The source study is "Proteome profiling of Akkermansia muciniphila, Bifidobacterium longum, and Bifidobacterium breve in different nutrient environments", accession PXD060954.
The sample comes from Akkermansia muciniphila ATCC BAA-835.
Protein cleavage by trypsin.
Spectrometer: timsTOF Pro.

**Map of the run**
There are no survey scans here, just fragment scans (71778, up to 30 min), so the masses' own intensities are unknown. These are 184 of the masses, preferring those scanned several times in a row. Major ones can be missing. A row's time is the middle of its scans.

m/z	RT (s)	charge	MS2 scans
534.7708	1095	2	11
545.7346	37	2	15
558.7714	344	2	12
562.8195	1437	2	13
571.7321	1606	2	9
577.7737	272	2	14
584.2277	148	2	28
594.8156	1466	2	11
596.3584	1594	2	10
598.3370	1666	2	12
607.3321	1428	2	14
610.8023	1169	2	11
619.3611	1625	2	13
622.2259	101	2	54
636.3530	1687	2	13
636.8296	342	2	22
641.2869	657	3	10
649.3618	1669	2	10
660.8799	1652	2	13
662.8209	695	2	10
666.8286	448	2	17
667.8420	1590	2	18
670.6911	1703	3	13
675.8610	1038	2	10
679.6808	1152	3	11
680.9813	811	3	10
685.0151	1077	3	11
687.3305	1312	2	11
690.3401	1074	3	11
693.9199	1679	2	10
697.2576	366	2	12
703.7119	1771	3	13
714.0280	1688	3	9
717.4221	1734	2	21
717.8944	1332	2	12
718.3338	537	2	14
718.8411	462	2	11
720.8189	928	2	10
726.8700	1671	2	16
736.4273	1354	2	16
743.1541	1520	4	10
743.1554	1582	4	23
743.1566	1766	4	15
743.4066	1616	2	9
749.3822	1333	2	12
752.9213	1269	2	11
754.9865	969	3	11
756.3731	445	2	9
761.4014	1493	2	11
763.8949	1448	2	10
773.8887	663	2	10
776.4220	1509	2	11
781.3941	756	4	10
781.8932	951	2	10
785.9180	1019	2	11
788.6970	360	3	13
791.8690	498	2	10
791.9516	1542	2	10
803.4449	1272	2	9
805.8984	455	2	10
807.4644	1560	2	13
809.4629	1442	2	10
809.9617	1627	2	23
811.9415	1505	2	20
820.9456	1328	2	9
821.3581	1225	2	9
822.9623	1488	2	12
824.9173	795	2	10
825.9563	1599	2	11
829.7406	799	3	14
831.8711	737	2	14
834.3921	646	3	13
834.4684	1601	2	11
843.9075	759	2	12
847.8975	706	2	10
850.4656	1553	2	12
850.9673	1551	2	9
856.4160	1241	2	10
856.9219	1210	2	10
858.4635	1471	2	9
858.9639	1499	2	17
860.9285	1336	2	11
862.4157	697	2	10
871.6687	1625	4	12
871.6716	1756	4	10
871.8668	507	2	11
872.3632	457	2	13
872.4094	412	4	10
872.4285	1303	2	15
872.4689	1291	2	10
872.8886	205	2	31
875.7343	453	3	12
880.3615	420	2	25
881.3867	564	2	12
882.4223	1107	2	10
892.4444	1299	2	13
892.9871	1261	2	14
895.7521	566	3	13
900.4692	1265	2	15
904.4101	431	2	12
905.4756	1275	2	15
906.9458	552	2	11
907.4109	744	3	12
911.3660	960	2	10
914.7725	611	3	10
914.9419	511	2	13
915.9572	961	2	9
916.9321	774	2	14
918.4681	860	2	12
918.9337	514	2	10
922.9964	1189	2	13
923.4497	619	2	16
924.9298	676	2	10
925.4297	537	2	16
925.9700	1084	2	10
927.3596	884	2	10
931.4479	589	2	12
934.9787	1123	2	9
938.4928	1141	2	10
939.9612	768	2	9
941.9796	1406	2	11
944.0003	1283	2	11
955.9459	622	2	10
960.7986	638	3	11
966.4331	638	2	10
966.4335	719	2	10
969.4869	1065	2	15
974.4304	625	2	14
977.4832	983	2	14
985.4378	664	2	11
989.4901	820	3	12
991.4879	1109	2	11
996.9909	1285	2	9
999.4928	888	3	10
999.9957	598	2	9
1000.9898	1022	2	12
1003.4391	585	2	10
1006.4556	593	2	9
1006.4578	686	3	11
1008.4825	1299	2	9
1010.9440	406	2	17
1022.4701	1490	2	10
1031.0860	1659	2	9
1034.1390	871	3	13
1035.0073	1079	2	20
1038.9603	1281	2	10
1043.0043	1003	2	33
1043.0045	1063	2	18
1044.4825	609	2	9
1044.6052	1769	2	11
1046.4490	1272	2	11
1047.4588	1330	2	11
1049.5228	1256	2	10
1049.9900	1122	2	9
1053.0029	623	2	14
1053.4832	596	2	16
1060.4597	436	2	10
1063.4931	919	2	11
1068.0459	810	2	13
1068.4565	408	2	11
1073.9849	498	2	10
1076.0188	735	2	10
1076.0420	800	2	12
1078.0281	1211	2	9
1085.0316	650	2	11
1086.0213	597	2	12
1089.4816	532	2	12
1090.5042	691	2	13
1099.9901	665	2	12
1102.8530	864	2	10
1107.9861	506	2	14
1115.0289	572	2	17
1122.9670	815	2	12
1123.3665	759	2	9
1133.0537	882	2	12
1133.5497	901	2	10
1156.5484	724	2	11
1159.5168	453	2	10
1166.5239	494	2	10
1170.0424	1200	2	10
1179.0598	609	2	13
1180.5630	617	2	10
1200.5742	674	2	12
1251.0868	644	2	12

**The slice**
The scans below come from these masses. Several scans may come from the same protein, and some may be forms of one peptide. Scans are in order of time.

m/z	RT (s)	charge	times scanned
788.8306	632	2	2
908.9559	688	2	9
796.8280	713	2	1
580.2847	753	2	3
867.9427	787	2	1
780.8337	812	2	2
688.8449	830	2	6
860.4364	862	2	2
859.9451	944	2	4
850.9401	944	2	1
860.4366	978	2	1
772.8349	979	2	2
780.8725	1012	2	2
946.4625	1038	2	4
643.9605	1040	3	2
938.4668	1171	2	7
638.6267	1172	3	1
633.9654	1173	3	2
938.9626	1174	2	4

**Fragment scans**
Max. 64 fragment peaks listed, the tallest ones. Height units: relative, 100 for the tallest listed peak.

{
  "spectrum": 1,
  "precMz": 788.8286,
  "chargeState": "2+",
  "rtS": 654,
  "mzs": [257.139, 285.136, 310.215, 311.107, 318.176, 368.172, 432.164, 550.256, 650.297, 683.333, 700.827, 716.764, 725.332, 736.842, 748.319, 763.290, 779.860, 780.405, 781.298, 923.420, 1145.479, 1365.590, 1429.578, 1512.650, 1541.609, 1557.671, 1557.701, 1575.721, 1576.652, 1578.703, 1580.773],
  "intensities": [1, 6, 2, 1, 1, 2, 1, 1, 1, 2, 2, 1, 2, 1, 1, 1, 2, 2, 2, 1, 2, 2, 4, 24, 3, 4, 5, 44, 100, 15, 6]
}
Proposed peptide: FHM[Oxidation]WM[Oxidation]EGTGSYAK
Estimated probability: 0.90
Runners-up: none
Protein: Outer membrane autotransporter barrel domain protein (Amuc_1283, B2URM3)
Assigned peaks: 683.333 is y7, 1145.479 is y10, 1429.578 is y12, 285.136 is b2, 432.164 is b3, 368.172 is b3-CH4SO, 257.139 is a2, 1576.652 is p

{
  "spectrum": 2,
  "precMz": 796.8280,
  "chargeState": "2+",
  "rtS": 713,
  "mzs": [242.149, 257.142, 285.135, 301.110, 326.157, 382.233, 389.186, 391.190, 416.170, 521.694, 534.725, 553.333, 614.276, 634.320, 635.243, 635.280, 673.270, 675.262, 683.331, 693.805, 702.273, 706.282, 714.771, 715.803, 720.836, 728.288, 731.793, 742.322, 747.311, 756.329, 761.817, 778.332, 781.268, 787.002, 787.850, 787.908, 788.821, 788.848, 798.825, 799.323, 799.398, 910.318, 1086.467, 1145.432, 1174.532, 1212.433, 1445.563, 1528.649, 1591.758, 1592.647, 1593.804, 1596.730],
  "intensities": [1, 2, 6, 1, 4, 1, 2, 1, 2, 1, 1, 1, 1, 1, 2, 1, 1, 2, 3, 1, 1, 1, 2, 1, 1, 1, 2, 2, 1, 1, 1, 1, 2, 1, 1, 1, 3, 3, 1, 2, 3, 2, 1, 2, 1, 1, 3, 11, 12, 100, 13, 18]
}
Proposed peptide: FHMW[Dioxidation]M[Oxidation]EGTGSYAK
Estimated probability: 0.40
Runners-up: none of these, 0.60
Protein: Outer membrane autotransporter barrel domain protein (Amuc_1283, B2URM3), if the peptide is right
Assigned peaks: 683.331 is y7, 1445.563 is y12, 285.135 is b2, 416.170 is b3, 781.268 is b5, 910.318 is b6, 1212.433 is b10, 714.771 is b12-H2O^2, 257.142 is a2

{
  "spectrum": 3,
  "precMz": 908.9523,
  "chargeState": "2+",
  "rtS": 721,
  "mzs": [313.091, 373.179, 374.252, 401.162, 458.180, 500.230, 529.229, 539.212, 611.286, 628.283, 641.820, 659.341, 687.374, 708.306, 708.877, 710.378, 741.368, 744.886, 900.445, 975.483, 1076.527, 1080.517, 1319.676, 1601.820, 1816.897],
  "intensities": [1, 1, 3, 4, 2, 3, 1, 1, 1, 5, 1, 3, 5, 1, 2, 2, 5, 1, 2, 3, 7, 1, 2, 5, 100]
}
Proposed peptide: VDDAVGALTSSNPSEAKR
Estimated probability: 0.90
Runners-up: none
Protein: Outer membrane autotransporter barrel domain protein (Amuc_1283, B2URM3)
Assigned peaks: 374.252 is y3, 687.374 is y6, 975.483 is y9, 1076.527 is y10, 659.341 is y13^2, 708.877 is y14^2, 401.162 is b4, 500.230 is b5, 628.283 is b7, 741.368 is b8, 900.445 is p-NH3^2, 1816.897 is p

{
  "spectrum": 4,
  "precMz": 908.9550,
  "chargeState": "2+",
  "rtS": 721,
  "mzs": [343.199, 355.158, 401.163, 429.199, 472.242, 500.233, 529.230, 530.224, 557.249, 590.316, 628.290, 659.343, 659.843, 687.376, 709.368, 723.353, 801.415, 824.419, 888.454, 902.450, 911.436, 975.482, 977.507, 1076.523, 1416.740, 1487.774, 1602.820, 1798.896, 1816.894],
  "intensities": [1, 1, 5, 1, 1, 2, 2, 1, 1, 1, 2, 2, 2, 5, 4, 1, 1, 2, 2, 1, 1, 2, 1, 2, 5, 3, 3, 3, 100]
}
The same precursor as scan 3 and at about the same time. The peaks in common include scan 3's b4, b5, b7, y6, y9, y10 and y13^2.
Proposed peptide: VDDAVGALTSSNPSEAKR
Estimated probability: 0.99
Runners-up: none
Protein: Outer membrane autotransporter barrel domain protein (Amuc_1283, B2URM3)
Assigned peaks: 590.316 is y5, 687.376 is y6, 801.415 is y7, 888.454 is y8, 975.482 is y9, 1076.523 is y10, 659.343 is y13^2, 1416.740 is y14, 1487.774 is y15, 1602.820 is y16, 401.163 is b4, 500.233 is b5, 557.249 is b6, 628.290 is b7, 723.353 is b8-H2O, 824.419 is b9-H2O, 911.436 is b10-H2O, 1816.894 is p, 659.843 is y13^2+i

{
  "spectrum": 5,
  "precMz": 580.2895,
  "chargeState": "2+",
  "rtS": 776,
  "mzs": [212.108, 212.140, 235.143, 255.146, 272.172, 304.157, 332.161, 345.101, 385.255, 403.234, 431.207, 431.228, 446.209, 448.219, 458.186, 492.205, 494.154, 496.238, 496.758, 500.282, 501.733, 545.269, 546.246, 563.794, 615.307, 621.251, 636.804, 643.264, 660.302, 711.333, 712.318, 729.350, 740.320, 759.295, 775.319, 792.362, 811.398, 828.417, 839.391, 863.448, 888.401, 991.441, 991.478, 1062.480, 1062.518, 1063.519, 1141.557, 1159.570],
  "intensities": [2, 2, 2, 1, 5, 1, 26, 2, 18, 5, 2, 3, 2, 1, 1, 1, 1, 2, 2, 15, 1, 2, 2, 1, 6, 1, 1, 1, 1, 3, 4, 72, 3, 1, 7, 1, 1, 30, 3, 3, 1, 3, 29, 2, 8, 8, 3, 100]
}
Proposed peptide: PAYVNDDLPR
Estimated probability: 0.99
Runners-up: none
Protein: Outer membrane autotransporter barrel domain protein (Amuc_1283, B2URM3)
Assigned peaks: 272.172 is y2, 385.255 is y3, 500.282 is y4, 615.307 is y5, 729.350 is y6, 828.417 is y7, 991.478 is y8, 496.238 is y8^2, 1062.518 is y9, 332.161 is b3, 431.228 is b4, 545.269 is b5, 660.302 is b6, 775.319 is b7, 888.401 is b8, 255.146 is y2-NH3, 711.333 is y6-H2O, 712.318 is y6-NH3, 811.398 is y7-NH3, 643.264 is b6-NH3, 403.234 is a4, 1159.570 is p, 345.101 is internal-NDD, 448.219 is internal-AYVN, 458.186 is internal-NDDL, 492.205 is internal-YVND, 1063.519 is y9+i

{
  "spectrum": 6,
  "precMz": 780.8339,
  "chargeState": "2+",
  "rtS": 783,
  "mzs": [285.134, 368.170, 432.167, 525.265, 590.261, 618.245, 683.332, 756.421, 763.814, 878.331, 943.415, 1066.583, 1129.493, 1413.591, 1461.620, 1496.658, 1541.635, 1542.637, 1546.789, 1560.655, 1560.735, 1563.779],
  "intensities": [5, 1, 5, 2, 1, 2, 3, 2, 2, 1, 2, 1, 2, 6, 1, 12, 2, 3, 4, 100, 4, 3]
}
Relative to scan 1, the neutral mass is about 15.99 Da lighter. Recurring here: scan 1's b2, b3 and y7. Moved by the same mass: that scan's y10 to 1129.493, y12 to 1413.591.
Proposed peptide: FHM[Oxidation]WMEGTGSYAK
Estimated probability: 0.99
Runners-up: none
Protein: Outer membrane autotransporter barrel domain protein (Amuc_1283, B2URM3)
Assigned peaks: 525.265 is y5, 683.332 is y7, 943.415 is y9, 1129.493 is y10, 1413.591 is y12, 285.134 is b2, 432.167 is b3, 618.245 is b4, 878.331 is b6, 368.170 is b3-CH4SO, 1560.655 is p

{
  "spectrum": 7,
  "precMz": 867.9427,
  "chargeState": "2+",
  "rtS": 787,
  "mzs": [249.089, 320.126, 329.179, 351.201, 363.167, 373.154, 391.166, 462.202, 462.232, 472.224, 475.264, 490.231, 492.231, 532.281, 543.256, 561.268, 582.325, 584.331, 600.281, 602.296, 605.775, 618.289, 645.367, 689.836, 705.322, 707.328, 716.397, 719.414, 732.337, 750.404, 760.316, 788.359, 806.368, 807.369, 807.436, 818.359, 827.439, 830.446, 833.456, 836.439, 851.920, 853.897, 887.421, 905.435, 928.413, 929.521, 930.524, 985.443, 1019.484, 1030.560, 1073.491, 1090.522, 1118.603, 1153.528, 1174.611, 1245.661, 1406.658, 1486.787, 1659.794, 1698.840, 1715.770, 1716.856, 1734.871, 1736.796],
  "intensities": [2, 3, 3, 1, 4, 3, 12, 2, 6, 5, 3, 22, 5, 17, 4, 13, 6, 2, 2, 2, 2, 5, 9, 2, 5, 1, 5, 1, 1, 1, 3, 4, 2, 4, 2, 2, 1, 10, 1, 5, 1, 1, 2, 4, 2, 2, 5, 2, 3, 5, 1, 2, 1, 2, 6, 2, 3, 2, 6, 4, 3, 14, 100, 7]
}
Proposed peptide: TM[Oxidation]AAVAGSTVNALGTAQR
Estimated probability: 0.99
Runners-up: none
Protein: Outer membrane autotransporter barrel domain protein (Amuc_1283, B2URM3)
Assigned peaks: 475.264 is y4, 532.281 is y5, 645.367 is y6, 716.397 is y7, 830.446 is y8, 929.521 is y9, 1030.560 is y10, 1174.611 is y12, 1245.661 is y13, 1486.787 is y16, 249.089 is b2, 320.126 is b3, 391.166 is b4, 490.231 is b5, 561.268 is b6, 618.289 is b7, 705.322 is b8, 806.368 is b9, 905.435 is b10, 1019.484 is b11, 1090.522 is b12, 373.154 is b4-H2O, 472.224 is b5-H2O, 543.256 is b6-H2O, 600.281 is b7-H2O, 788.359 is b9-H2O, 887.421 is b10-H2O, 1073.491 is b12-NH3, 363.167 is a4, 462.232 is a5, 1734.871 is p

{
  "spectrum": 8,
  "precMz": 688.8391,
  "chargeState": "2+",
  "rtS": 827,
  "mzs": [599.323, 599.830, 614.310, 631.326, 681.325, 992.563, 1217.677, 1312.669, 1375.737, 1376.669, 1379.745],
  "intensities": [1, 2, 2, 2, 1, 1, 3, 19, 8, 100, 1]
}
Proposed peptide: DALRDQM[Oxidation]GWIR
Estimated probability: 0.60
Runners-up: none of these, 0.40
Protein: Outer membrane autotransporter barrel domain protein (Amuc_1283, B2URM3), if the peptide is right
Assigned peaks: 631.326 is y10^2, 681.325 is b6-H2O, 1376.669 is p

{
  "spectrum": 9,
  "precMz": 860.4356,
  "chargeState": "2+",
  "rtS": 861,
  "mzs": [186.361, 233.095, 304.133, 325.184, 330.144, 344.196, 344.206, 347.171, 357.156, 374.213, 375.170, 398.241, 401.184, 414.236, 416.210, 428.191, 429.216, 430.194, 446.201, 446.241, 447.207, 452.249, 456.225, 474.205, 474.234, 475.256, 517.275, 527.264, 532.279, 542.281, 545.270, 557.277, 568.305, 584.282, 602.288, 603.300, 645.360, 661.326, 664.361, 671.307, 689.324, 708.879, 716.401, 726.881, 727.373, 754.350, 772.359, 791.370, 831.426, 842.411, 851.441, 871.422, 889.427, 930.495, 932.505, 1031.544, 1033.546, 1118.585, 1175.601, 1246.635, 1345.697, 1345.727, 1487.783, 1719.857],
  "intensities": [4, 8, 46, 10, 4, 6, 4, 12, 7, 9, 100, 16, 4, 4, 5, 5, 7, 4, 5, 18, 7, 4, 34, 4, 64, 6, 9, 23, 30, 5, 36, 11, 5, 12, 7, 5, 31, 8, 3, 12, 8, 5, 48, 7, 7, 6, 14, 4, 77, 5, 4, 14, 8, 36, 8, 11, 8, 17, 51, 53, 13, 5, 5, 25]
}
Compared with scan 7, this peptide measures about 15.01 Da lighter. The peaks in common include that scan's y4, y5, y6 and y7.
Proposed peptide: TMAAVAGSTVN[Deamidated]ALGTAQR
Estimated probability: 0.99
Runners-up: none
Protein: Outer membrane autotransporter barrel domain protein (Amuc_1283, B2URM3)
Assigned peaks: 374.213 is y3, 475.256 is y4, 532.279 is y5, 645.360 is y6, 716.401 is y7, 831.426 is y8, 930.495 is y9, 1031.544 is y10, 1118.585 is y11, 1175.601 is y12, 1246.635 is y13, 1345.697 is y14, 708.879 is y15^2, 1487.783 is y16, 233.095 is b2, 304.133 is b3, 375.170 is b4, 474.234 is b5, 545.270 is b6, 602.288 is b7, 689.324 is b8, 889.427 is b10, 664.361 is y14-H2O^2, 357.156 is b4-H2O, 456.225 is b5-H2O, 527.264 is b6-H2O, 584.282 is b7-H2O, 671.307 is b8-H2O, 772.359 is b9-H2O, 871.422 is b10-H2O, 347.171 is a4, 446.241 is a5, 517.275 is a6, 661.326 is a8, 851.441 is p-H2O^2, 1719.857 is p

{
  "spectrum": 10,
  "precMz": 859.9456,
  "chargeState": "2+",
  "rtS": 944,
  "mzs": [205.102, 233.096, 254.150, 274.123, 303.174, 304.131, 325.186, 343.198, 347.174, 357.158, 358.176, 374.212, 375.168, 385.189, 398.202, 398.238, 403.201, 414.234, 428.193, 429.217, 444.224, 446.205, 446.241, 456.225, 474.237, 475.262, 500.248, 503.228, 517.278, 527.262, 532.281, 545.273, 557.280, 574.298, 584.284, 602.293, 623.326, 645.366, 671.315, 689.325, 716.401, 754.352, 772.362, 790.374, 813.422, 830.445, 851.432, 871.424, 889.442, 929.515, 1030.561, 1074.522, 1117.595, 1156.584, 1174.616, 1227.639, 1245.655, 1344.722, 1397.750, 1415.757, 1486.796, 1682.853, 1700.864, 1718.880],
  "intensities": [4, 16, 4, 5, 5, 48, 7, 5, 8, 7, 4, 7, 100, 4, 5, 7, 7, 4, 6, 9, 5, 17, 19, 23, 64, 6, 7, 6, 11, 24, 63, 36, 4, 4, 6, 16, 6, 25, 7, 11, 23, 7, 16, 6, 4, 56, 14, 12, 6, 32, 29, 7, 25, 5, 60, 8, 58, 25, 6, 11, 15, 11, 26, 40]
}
Relative to scan 9, the neutral mass is about 0.98 Da lighter. Recurring here: scan 9's b7, b8, b10, y3, y4, y5, y6 and y7. Moved by the same mass: that scan's y8 to 830.445, y9 to 929.515, y10 to 1030.561, y11 to 1117.595, y12 to 1174.616.
Proposed peptide: TMAAVAGSTVNALGTAQR
Estimated probability: 0.99
Runners-up: none
Protein: Outer membrane autotransporter barrel domain protein (Amuc_1283, B2URM3)
Assigned peaks: 303.174 is y2, 374.212 is y3, 475.262 is y4, 532.281 is y5, 645.366 is y6, 716.401 is y7, 830.445 is y8, 929.515 is y9, 1030.561 is y10, 1117.595 is y11, 1174.616 is y12, 1245.655 is y13, 623.326 is y13^2, 1344.722 is y14, 1415.757 is y15, 1486.796 is y16, 233.096 is b2, 304.131 is b3, 375.168 is b4, 474.237 is b5, 545.273 is b6, 602.293 is b7, 689.325 is b8, 790.374 is b9, 889.442 is b10, 1074.522 is b12, 813.422 is y8-NH3, 1227.639 is y13-H2O, 1397.750 is y15-H2O, 357.158 is b4-H2O, 456.225 is b5-H2O, 527.262 is b6-H2O, 584.284 is b7-H2O, 671.315 is b8-H2O, 772.362 is b9-H2O, 871.424 is b10-H2O, 205.102 is a2, 347.174 is a4, 446.241 is a5, 517.278 is a6, 574.298 is a7, 851.432 is p-NH3^2, 1718.880 is p, 274.123 is internal-MAA, 343.198 is internal-ALGT, 398.238 is internal-VNAL

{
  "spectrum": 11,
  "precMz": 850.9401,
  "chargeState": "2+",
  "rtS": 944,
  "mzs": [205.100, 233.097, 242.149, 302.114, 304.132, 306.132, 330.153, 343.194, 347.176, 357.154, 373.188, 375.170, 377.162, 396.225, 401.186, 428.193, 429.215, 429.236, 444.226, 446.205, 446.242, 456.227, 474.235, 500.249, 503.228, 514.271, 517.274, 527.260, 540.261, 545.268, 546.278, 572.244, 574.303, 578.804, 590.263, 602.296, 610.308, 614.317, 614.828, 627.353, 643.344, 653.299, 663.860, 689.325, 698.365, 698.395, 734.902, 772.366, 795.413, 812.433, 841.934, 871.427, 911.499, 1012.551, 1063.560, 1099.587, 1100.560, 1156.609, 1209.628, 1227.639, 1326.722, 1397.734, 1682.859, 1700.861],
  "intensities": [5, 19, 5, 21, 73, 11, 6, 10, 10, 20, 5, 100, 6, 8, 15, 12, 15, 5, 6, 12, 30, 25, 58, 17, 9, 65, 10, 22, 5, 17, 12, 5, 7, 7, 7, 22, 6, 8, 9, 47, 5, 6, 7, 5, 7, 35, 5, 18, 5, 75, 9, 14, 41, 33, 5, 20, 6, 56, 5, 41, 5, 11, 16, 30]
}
Relative to scan 10, the neutral mass is about 18.01 Da lighter. Recurring here: scan 10's b2, b3, b4, b5, b6, b7 and b8. Shifted by that mass: scan 10's y5 to 514.271, y6 to 627.353, y7 to 698.395, y8 to 812.433, y9 to 911.499.
Proposed peptide: TMAAVAGSTVNALGT[Dehydrated]AQR
Estimated probability: 0.80
Runners-up: none of these, 0.20
Protein: Outer membrane autotransporter barrel domain protein (Amuc_1283, B2URM3), if the peptide is right
Assigned peaks: 514.271 is y5, 627.353 is y6, 698.395 is y7, 812.433 is y8, 911.499 is y9, 1012.551 is y10, 1099.587 is y11, 1156.609 is y12, 578.804 is y12^2, 1227.639 is y13, 614.317 is y13^2, 1326.722 is y14, 663.860 is y14^2, 1397.734 is y15, 734.902 is y16^2, 233.097 is b2, 304.132 is b3, 375.170 is b4, 474.235 is b5, 545.268 is b6, 602.296 is b7, 689.325 is b8, 795.413 is y8-NH3, 1209.628 is y13-H2O, 357.154 is b4-H2O, 456.227 is b5-H2O, 527.260 is b6-H2O, 772.366 is b9-H2O, 871.427 is b10-H2O, 205.100 is a2, 347.176 is a4, 446.242 is a5, 574.303 is a7, 841.934 is p-H2O^2, 1700.861 is p, 242.149 is internal-AAV, 373.188 is internal-MAAV

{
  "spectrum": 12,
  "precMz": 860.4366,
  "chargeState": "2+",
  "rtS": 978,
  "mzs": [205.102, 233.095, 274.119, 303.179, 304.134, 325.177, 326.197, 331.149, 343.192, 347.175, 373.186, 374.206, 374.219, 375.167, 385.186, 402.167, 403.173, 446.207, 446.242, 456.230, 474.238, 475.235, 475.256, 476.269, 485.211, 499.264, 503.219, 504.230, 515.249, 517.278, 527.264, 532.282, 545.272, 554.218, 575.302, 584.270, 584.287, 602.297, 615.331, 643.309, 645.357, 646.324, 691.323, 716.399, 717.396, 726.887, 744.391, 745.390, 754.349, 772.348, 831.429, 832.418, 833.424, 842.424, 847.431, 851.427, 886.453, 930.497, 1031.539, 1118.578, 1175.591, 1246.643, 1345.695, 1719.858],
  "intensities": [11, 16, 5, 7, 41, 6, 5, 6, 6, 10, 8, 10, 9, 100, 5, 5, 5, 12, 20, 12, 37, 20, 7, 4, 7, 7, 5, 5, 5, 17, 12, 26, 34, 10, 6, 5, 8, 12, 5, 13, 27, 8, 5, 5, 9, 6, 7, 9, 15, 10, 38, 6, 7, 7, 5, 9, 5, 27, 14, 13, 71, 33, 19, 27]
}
The same precursor as scan 9, but 2 min later. Shared peaks include scan 9's y7, y8, y9, y10, y11, y12, y13 and y14.
Proposed peptide: TMAAVAGSTVN[Deamidated]ALGTAQR
Estimated probability: 0.98
Runners-up: none
Protein: Outer membrane autotransporter barrel domain protein (Amuc_1283, B2URM3)
Assigned peaks: 303.179 is y2, 374.219 is y3, 475.256 is y4, 532.282 is y5, 645.357 is y6, 716.399 is y7, 831.429 is y8, 930.497 is y9, 1031.539 is y10, 1118.578 is y11, 1175.591 is y12, 1246.643 is y13, 1345.695 is y14, 744.391 is y16^2, 233.095 is b2, 304.134 is b3, 375.167 is b4, 474.238 is b5, 545.272 is b6, 602.297 is b7, 515.249 is y5-NH3, 456.230 is b5-H2O, 527.264 is b6-H2O, 584.287 is b7-H2O, 205.102 is a2, 347.175 is a4, 446.242 is a5, 517.278 is a6, 851.427 is p-H2O^2, 1719.858 is p, 274.119 is internal-MAA, 373.186 is internal-MAAV

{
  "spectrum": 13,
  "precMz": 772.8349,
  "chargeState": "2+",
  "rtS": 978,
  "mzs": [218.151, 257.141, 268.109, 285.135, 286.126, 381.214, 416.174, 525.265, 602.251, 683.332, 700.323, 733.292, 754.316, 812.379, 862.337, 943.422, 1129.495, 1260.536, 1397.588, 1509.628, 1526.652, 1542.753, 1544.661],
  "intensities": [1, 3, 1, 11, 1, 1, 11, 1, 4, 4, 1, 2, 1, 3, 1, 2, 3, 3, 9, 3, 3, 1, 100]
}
Compared with scan 6, the neutral mass is about 16.00 Da lighter. Recurring here: that scan's b2, y5, y7, y9 and y10. Shifted by that mass: that scan's b3 to 416.174, b4 to 602.251, b6 to 862.337, y12 to 1397.588.
Proposed peptide: FHMWMEGTGSYAK
Estimated probability: 0.99
Runners-up: none
Protein: Outer membrane autotransporter barrel domain protein (Amuc_1283, B2URM3)
Assigned peaks: 218.151 is y2, 381.214 is y3, 525.265 is y5, 683.332 is y7, 812.379 is y8, 943.422 is y9, 1129.495 is y10, 1260.536 is y11, 1397.588 is y12, 285.135 is b2, 416.174 is b3, 602.251 is b4, 733.292 is b5, 862.337 is b6, 257.141 is a2, 1544.661 is p

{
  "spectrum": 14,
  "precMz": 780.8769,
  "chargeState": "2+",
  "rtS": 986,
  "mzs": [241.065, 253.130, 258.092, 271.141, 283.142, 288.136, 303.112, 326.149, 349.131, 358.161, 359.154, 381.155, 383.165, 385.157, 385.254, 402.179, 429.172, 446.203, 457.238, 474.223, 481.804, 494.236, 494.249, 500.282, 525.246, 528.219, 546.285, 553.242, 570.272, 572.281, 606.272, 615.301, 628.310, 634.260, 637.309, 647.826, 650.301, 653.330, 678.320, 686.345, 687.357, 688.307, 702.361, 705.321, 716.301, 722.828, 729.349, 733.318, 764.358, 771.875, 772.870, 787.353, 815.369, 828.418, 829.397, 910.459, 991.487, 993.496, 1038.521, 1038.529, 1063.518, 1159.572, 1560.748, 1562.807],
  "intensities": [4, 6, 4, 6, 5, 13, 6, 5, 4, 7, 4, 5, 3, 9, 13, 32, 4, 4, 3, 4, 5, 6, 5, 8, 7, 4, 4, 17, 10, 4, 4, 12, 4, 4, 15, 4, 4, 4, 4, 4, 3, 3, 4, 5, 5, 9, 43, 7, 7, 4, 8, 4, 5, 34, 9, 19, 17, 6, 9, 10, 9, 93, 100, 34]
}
Compared with scan 5, the neutral mass is about 401.17 Da heavier. Shared peaks include that scan's y3, y4, y5, y6, y7 and y8.
Proposed peptide: MGVNPAYVNDDLPR
Estimated probability: 0.99
Runners-up: none
Protein: Outer membrane autotransporter barrel domain protein (Amuc_1283, B2URM3)
Assigned peaks: 385.254 is y3, 500.282 is y4, 615.301 is y5, 729.349 is y6, 828.418 is y7, 991.487 is y8, 1159.572 is y10, 637.309 is y11^2, 288.136 is b3, 402.179 is b4, 570.272 is b6, 628.310 is y11-H2O^2, 385.157 is b4-NH3, 553.242 is b6-NH3, 716.301 is b7-NH3, 815.369 is b8-NH3, 771.875 is p-H2O^2, 1560.748 is p, 271.141 is internal-GVN, 446.203 is internal-NPAY

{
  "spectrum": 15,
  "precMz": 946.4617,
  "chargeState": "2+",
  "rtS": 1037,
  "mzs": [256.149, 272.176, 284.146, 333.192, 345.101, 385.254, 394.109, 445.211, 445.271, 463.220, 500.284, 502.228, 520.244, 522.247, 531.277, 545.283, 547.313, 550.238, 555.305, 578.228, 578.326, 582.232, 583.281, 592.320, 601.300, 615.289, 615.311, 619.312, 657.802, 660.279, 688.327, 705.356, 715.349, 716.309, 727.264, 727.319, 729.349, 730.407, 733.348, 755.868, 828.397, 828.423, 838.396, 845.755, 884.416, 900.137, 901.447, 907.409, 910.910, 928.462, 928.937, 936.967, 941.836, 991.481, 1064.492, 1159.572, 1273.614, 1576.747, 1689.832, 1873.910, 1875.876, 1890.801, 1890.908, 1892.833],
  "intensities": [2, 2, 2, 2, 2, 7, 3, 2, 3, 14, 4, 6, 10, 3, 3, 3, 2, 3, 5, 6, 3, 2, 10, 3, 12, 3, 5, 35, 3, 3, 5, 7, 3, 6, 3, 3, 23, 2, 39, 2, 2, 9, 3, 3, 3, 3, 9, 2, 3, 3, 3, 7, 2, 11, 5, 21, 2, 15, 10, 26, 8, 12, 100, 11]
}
Compared with scan 14, the neutral mass is about 331.17 Da heavier. Shared peaks include scan 14's y3, y4, y5, y6, y7, y8 and y10. Shifted by that mass: that scan's b3 to 619.312 (b6 here), b4 to 733.348 (b7 here), b6 to 901.447 (b9 here).
Proposed peptide: TTLM[Oxidation]GVNPAYVNDDLPR
Estimated probability: 0.99
Runners-up: none
Protein: Outer membrane autotransporter barrel domain protein (Amuc_1283, B2URM3)
Assigned peaks: 272.176 is y2, 385.254 is y3, 500.284 is y4, 615.311 is y5, 729.349 is y6, 828.423 is y7, 991.481 is y8, 1159.572 is y10, 1273.614 is y11, 715.349 is y13^2, 1576.747 is y14, 1689.832 is y15, 463.220 is b4, 520.244 is b5, 619.312 is b6, 733.348 is b7, 901.447 is b9, 1064.492 is b10, 445.211 is b4-H2O, 502.228 is b5-H2O, 601.300 is b6-H2O, 884.416 is b9-NH3, 705.356 is a7, 345.101 is internal-NDD

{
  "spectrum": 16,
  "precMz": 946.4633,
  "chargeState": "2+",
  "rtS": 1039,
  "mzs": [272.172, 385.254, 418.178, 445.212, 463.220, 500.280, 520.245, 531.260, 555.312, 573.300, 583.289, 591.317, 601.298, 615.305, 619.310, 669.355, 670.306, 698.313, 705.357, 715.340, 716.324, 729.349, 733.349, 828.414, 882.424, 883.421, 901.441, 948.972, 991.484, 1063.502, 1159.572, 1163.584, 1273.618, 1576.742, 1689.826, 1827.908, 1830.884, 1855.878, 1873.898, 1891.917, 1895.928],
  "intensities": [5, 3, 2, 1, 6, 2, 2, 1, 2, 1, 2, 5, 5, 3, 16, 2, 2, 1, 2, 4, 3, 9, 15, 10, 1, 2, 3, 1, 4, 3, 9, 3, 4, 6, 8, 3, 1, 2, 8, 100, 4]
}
The same precursor as scan 15 and at about the same time. The peaks in common include scan 15's y5, y6, y7, y8, y10, y11, y14 and y15.
Proposed peptide: TTLM[Oxidation]GVNPAYVNDDLPR
Estimated probability: 0.99
Runners-up: none
Protein: Outer membrane autotransporter barrel domain protein (Amuc_1283, B2URM3)
Assigned peaks: 272.172 is y2, 385.254 is y3, 500.280 is y4, 615.305 is y5, 729.349 is y6, 828.414 is y7, 991.484 is y8, 1159.572 is y10, 1273.618 is y11, 1576.742 is y14, 1689.826 is y15, 463.220 is b4, 520.245 is b5, 619.310 is b6, 733.349 is b7, 901.441 is b9, 1163.584 is b11, 445.212 is b4-H2O, 555.312 is b6-CH4SO, 601.298 is b6-H2O, 669.355 is b7-CH4SO, 715.340 is b7-H2O, 716.324 is b7-NH3, 883.421 is b9-H2O, 591.317 is a6, 705.357 is a7, 1891.917 is p

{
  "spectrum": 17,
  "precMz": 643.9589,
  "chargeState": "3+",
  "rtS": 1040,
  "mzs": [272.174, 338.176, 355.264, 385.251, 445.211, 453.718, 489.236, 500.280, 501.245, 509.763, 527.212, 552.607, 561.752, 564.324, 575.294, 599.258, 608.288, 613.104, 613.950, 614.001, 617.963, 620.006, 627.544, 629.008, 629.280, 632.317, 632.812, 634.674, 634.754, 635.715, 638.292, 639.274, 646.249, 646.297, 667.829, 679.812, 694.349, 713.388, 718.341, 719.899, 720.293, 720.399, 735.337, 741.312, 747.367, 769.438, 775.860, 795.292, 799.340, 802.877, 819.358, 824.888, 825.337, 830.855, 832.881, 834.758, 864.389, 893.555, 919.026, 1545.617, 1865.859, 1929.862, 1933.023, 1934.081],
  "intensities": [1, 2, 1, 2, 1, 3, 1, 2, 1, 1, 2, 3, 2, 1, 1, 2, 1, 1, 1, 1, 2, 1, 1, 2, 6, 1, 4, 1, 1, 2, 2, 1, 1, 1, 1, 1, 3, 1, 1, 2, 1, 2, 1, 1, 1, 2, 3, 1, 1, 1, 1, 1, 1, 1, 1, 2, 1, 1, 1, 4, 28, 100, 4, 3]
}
Proposed peptide: TTLM[Oxidation]GVNPAYVNDDLPR with a calcium ion in place of two protons (+37.947 Da); the site is not settled
Estimated probability: 0.30
Runners-up: none of these, 0.70
Protein: Outer membrane autotransporter barrel domain protein (Amuc_1283, B2URM3), if the peptide is right
Assigned peaks: 272.174 is y2, 385.251 is y3, 500.280 is y4, 599.258 is y10^2, 864.389 is y15^2, 1545.617 is b14, 799.340 is y14-NH3^2, 445.211 is b4-H2O, 638.292 is p-NH3^3, 1929.862 is p

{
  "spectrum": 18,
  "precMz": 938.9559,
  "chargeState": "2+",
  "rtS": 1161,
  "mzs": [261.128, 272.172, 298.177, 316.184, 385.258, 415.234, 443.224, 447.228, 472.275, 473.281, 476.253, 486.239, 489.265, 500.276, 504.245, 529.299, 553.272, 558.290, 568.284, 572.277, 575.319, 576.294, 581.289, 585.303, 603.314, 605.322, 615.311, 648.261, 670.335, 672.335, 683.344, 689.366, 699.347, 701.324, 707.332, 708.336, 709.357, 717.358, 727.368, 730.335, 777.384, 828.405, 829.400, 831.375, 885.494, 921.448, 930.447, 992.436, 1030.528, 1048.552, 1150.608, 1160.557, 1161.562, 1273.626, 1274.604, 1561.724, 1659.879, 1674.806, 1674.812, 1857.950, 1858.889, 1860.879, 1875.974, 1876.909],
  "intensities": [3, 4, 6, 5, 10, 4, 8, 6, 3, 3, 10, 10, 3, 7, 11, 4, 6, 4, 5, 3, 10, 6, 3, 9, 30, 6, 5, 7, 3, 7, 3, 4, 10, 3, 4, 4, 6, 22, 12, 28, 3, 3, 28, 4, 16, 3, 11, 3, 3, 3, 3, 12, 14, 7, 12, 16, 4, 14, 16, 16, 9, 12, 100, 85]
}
Compared with scan 15, this peptide measures about 15.01 Da lighter. Recurring here: that scan's y2, y3, y4 and y5. Moved by the same mass: scan 15's y14 to 1561.724, y15 to 1674.812.
Proposed peptide: TTLMGVNPAYVN[Deamidated]DDLPR
Estimated probability: 0.99
Runners-up: none
Protein: Outer membrane autotransporter barrel domain protein (Amuc_1283, B2URM3)
Assigned peaks: 272.172 is y2, 385.258 is y3, 500.276 is y4, 615.311 is y5, 730.335 is y6, 829.400 is y7, 1160.557 is y10, 1274.604 is y11, 1561.724 is y14, 1674.812 is y15, 316.184 is b3, 447.228 is b4, 504.245 is b5, 603.314 is b6, 717.358 is b7, 572.277 is y10-NH3^2, 707.332 is y13-NH3^2, 298.177 is b3-H2O, 486.239 is b5-H2O, 585.303 is b6-H2O, 699.347 is b7-H2O, 476.253 is a5, 575.319 is a6, 689.366 is a7, 930.447 is p-NH3^2, 1876.909 is p, 1161.562 is y10+i

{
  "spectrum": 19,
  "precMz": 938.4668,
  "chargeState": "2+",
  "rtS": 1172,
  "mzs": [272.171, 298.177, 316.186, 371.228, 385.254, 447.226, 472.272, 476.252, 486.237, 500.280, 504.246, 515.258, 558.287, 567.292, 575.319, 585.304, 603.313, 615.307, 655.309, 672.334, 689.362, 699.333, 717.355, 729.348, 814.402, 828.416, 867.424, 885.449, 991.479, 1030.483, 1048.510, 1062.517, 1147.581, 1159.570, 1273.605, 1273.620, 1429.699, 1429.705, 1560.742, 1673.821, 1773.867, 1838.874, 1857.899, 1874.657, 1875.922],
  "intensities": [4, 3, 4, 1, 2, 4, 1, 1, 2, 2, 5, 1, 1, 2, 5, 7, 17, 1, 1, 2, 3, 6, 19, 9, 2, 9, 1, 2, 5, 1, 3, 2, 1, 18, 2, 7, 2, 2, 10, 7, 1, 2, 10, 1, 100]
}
Compared with scan 18, this peptide measures about 0.98 Da lighter. Recurring here: scan 18's b4, b5, b6, b7, y2, y3, y4 and y5. Shifted by that mass: that scan's y6 to 729.348, y7 to 828.416, y10 to 1159.570, y11 to 1273.620, y14 to 1560.742.
Proposed peptide: TTLMGVNPAYVNDDLPR
Estimated probability: 0.99
Runners-up: none
Protein: Outer membrane autotransporter barrel domain protein (Amuc_1283, B2URM3)
Assigned peaks: 272.171 is y2, 385.254 is y3, 500.280 is y4, 615.307 is y5, 729.348 is y6, 828.416 is y7, 991.479 is y8, 1062.517 is y9, 1159.570 is y10, 1273.620 is y11, 1429.705 is y13, 1560.742 is y14, 1673.821 is y15, 316.186 is b3, 447.226 is b4, 504.246 is b5, 603.313 is b6, 717.355 is b7, 814.402 is b8, 885.449 is b9, 1048.510 is b10, 1147.581 is b11, 298.177 is b3-H2O, 486.237 is b5-H2O, 585.304 is b6-H2O, 476.252 is a5, 575.319 is a6, 689.362 is a7, 1875.922 is p

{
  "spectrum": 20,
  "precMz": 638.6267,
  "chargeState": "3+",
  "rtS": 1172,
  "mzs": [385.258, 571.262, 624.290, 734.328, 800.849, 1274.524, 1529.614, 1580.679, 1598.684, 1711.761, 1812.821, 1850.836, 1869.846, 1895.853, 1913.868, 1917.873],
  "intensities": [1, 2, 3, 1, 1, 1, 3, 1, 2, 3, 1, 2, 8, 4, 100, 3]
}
Proposed peptide: TTLMGVNPAYVNDDLPR with a calcium ion in place of two protons (+37.947 Da) (unlocalised)
Estimated probability: 0.40
Runners-up: none of these, 0.60
Protein: Outer membrane autotransporter barrel domain protein (Amuc_1283, B2URM3), if the peptide is right
Assigned peaks: 385.258 is y3, 734.328 is y13^2, 1598.684 is y14, 1711.761 is y15, 571.262 is y15^3, 1812.821 is y16, 1529.614 is b14, 1580.679 is y14-H2O, 1913.868 is p

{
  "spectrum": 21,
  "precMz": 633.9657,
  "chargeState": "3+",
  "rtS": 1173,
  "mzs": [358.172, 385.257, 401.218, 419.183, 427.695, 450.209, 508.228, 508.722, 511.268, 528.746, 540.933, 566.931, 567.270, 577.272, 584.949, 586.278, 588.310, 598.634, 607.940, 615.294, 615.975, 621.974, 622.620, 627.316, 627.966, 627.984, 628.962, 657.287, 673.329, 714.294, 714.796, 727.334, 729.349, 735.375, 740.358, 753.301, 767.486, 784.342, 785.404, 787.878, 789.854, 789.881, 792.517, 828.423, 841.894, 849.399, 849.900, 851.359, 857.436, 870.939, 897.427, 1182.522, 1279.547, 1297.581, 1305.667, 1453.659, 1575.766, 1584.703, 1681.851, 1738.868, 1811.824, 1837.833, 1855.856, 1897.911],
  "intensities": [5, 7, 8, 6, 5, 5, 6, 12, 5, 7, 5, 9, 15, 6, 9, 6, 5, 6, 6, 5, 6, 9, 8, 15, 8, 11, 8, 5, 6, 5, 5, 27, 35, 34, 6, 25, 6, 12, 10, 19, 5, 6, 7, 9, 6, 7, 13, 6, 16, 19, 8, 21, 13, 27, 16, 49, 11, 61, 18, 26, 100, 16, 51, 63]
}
Proposed peptide: TTLMGVNPAYVNDDLPR with an aluminium ion in place of three protons (+23.958 Da); the site is not settled
Estimated probability: 0.25
Runners-up: none of these, 0.75
Protein: Outer membrane autotransporter barrel domain protein (Amuc_1283, B2URM3), if the peptide is right
Assigned peaks: 385.257 is y3, 753.301 is y6, 508.228 is y8^2, 1297.581 is y11, 1453.659 is y13, 727.334 is y13^2, 1584.703 is y14, 849.399 is y15^2, 1279.547 is y11-H2O, 784.342 is y14-NH3^2, 627.966 is p-H2O^3, 401.218 is internal-LMGV, 849.900 is y15^2+i

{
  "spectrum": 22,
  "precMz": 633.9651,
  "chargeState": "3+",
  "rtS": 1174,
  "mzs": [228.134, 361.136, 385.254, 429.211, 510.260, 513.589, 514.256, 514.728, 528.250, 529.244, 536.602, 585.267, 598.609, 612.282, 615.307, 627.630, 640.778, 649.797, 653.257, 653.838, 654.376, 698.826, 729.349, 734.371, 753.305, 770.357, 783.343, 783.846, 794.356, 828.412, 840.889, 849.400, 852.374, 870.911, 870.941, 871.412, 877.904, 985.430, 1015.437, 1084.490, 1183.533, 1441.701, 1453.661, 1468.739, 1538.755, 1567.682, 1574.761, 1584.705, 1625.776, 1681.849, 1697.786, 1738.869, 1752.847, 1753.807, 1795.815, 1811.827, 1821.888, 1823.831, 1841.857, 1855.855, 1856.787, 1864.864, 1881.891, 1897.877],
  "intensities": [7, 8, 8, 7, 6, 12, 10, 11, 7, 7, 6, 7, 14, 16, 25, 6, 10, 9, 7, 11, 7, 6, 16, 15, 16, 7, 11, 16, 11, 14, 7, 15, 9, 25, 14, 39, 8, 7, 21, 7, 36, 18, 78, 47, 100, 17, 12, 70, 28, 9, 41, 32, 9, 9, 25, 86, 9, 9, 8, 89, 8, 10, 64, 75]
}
Compared with scan 19, the neutral mass is about 23.95 Da heavier. The peaks in common include that scan's y3. Shifted by that mass: scan 19's y6 to 753.305, y7 to 852.374, y8 to 1015.437, y10 to 1183.533, y13 to 1453.661.
Proposed peptide: TTLMGVNPAYVNDDLPR with an aluminium ion in place of three protons (+23.958 Da); the site is not settled
Estimated probability: 0.90
Runners-up: none
Protein: Outer membrane autotransporter barrel domain protein (Amuc_1283, B2URM3)
Assigned peaks: 385.254 is y3, 753.305 is y6, 852.374 is y7, 1015.437 is y8, 1183.533 is y10, 698.826 is y12^2, 1453.661 is y13, 1584.705 is y14, 1697.786 is y15, 849.400 is y15^2, 640.778 is y11-NH3^2, 1567.682 is y14-NH3, 783.846 is y14-H2O^2, 840.889 is y15-NH3^2, 429.211 is b4-H2O

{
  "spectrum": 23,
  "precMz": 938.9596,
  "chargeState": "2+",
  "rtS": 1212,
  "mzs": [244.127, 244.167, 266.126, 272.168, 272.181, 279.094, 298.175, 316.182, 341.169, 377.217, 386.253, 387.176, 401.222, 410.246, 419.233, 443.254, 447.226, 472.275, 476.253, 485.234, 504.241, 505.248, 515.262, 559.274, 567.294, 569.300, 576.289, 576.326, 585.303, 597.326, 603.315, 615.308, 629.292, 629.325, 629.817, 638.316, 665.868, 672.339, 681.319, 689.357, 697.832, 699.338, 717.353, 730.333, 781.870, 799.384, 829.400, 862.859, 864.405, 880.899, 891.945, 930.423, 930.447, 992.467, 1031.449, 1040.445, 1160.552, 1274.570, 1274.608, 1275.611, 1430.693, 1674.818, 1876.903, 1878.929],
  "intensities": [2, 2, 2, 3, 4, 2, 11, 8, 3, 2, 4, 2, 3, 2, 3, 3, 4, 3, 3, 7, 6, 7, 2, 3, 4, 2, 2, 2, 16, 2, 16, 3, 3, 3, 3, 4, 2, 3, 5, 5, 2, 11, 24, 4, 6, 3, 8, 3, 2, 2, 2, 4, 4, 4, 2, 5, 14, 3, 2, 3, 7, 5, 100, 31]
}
The same precursor as scan 18. Recurring here: that scan's b7, y2, y5, y6, y7, y10, y11 and y15.
Proposed peptide: TTLMGVNPAYVN[Deamidated]DDLPR
Estimated probability: 0.99
Runners-up: none
Protein: Outer membrane autotransporter barrel domain protein (Amuc_1283, B2URM3)
Assigned peaks: 272.168 is y2, 615.308 is y5, 730.333 is y6, 829.400 is y7, 992.467 is y8, 1160.552 is y10, 1274.608 is y11, 1430.693 is y13, 1674.818 is y15, 316.182 is b3, 447.226 is b4, 504.241 is b5, 603.315 is b6, 717.353 is b7, 629.292 is y11-NH3^2, 298.175 is b3-H2O, 585.303 is b6-H2O, 699.338 is b7-H2O, 419.233 is a4, 476.253 is a5, 689.357 is a7, 930.447 is p-NH3^2, 1876.903 is p, 401.222 is internal-LMGV, 1275.611 is y11+i

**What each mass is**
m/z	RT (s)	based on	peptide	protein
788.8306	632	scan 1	FHM[Oxidation]WM[Oxidation]EGTGSYAK	Outer membrane autotransporter barrel domain protein (B2URM3)
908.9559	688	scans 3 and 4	VDDAVGALTSSNPSEAKR	Outer membrane autotransporter barrel domain protein (B2URM3)
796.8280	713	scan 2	FHMW[Dioxidation]M[Oxidation]EGTGSYAK (only a guess)	Outer membrane autotransporter barrel domain protein (B2URM3), if the peptide is right
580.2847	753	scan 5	PAYVNDDLPR	Outer membrane autotransporter barrel domain protein (B2URM3)
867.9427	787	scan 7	TM[Oxidation]AAVAGSTVNALGTAQR	Outer membrane autotransporter barrel domain protein (B2URM3)
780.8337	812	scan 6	FHM[Oxidation]WMEGTGSYAK	Outer membrane autotransporter barrel domain protein (B2URM3)
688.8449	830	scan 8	DALRDQM[Oxidation]GWIR (uncertain)	Outer membrane autotransporter barrel domain protein (B2URM3), if the peptide is right
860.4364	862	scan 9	TMAAVAGSTVN[Deamidated]ALGTAQR	Outer membrane autotransporter barrel domain protein (B2URM3)
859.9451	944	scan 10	TMAAVAGSTVNALGTAQR	Outer membrane autotransporter barrel domain protein (B2URM3)
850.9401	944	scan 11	TMAAVAGSTVNALGT[Dehydrated]AQR (uncertain)	Outer membrane autotransporter barrel domain protein (B2URM3), if the peptide is right
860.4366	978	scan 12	TMAAVAGSTVN[Deamidated]ALGTAQR	Outer membrane autotransporter barrel domain protein (B2URM3)
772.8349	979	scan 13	FHMWMEGTGSYAK	Outer membrane autotransporter barrel domain protein (B2URM3)
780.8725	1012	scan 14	MGVNPAYVNDDLPR	Outer membrane autotransporter barrel domain protein (B2URM3)
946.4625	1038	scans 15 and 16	TTLM[Oxidation]GVNPAYVNDDLPR	Outer membrane autotransporter barrel domain protein (B2URM3)
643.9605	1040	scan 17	TTLM[Oxidation]GVNPAYVNDDLPR plus a calcium ion in place of two protons (+37.947 Da), site not determined (only a guess)	Outer membrane autotransporter barrel domain protein (B2URM3), if the peptide is right
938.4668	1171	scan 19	TTLMGVNPAYVNDDLPR	Outer membrane autotransporter barrel domain protein (B2URM3)
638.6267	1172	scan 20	TTLMGVNPAYVNDDLPR and a calcium ion in place of two protons (+37.947 Da), position not fixed by the fragments (only a guess)	Outer membrane autotransporter barrel domain protein (B2URM3), if the peptide is right
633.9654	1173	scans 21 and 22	TTLMGVNPAYVNDDLPR with an aluminium ion in place of three protons (+23.958 Da); the site is not settled	Outer membrane autotransporter barrel domain protein (B2URM3)
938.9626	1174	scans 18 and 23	TTLMGVNPAYVN[Deamidated]DDLPR	Outer membrane autotransporter barrel domain protein (B2URM3)

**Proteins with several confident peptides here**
- Scans 1, 3, 4, 5, 6, 7, 9, 10, 12, 13, 14, 15, 16, 18, 19, 22 and 23: 6 peptides of Outer membrane autotransporter barrel domain protein (Amuc_1283, B2URM3). These scans cover residues 2669-2704 and 2718-2747 of its 3015 residues. Scans 2, 8, 11, 17, 20 and 21 may belong here too.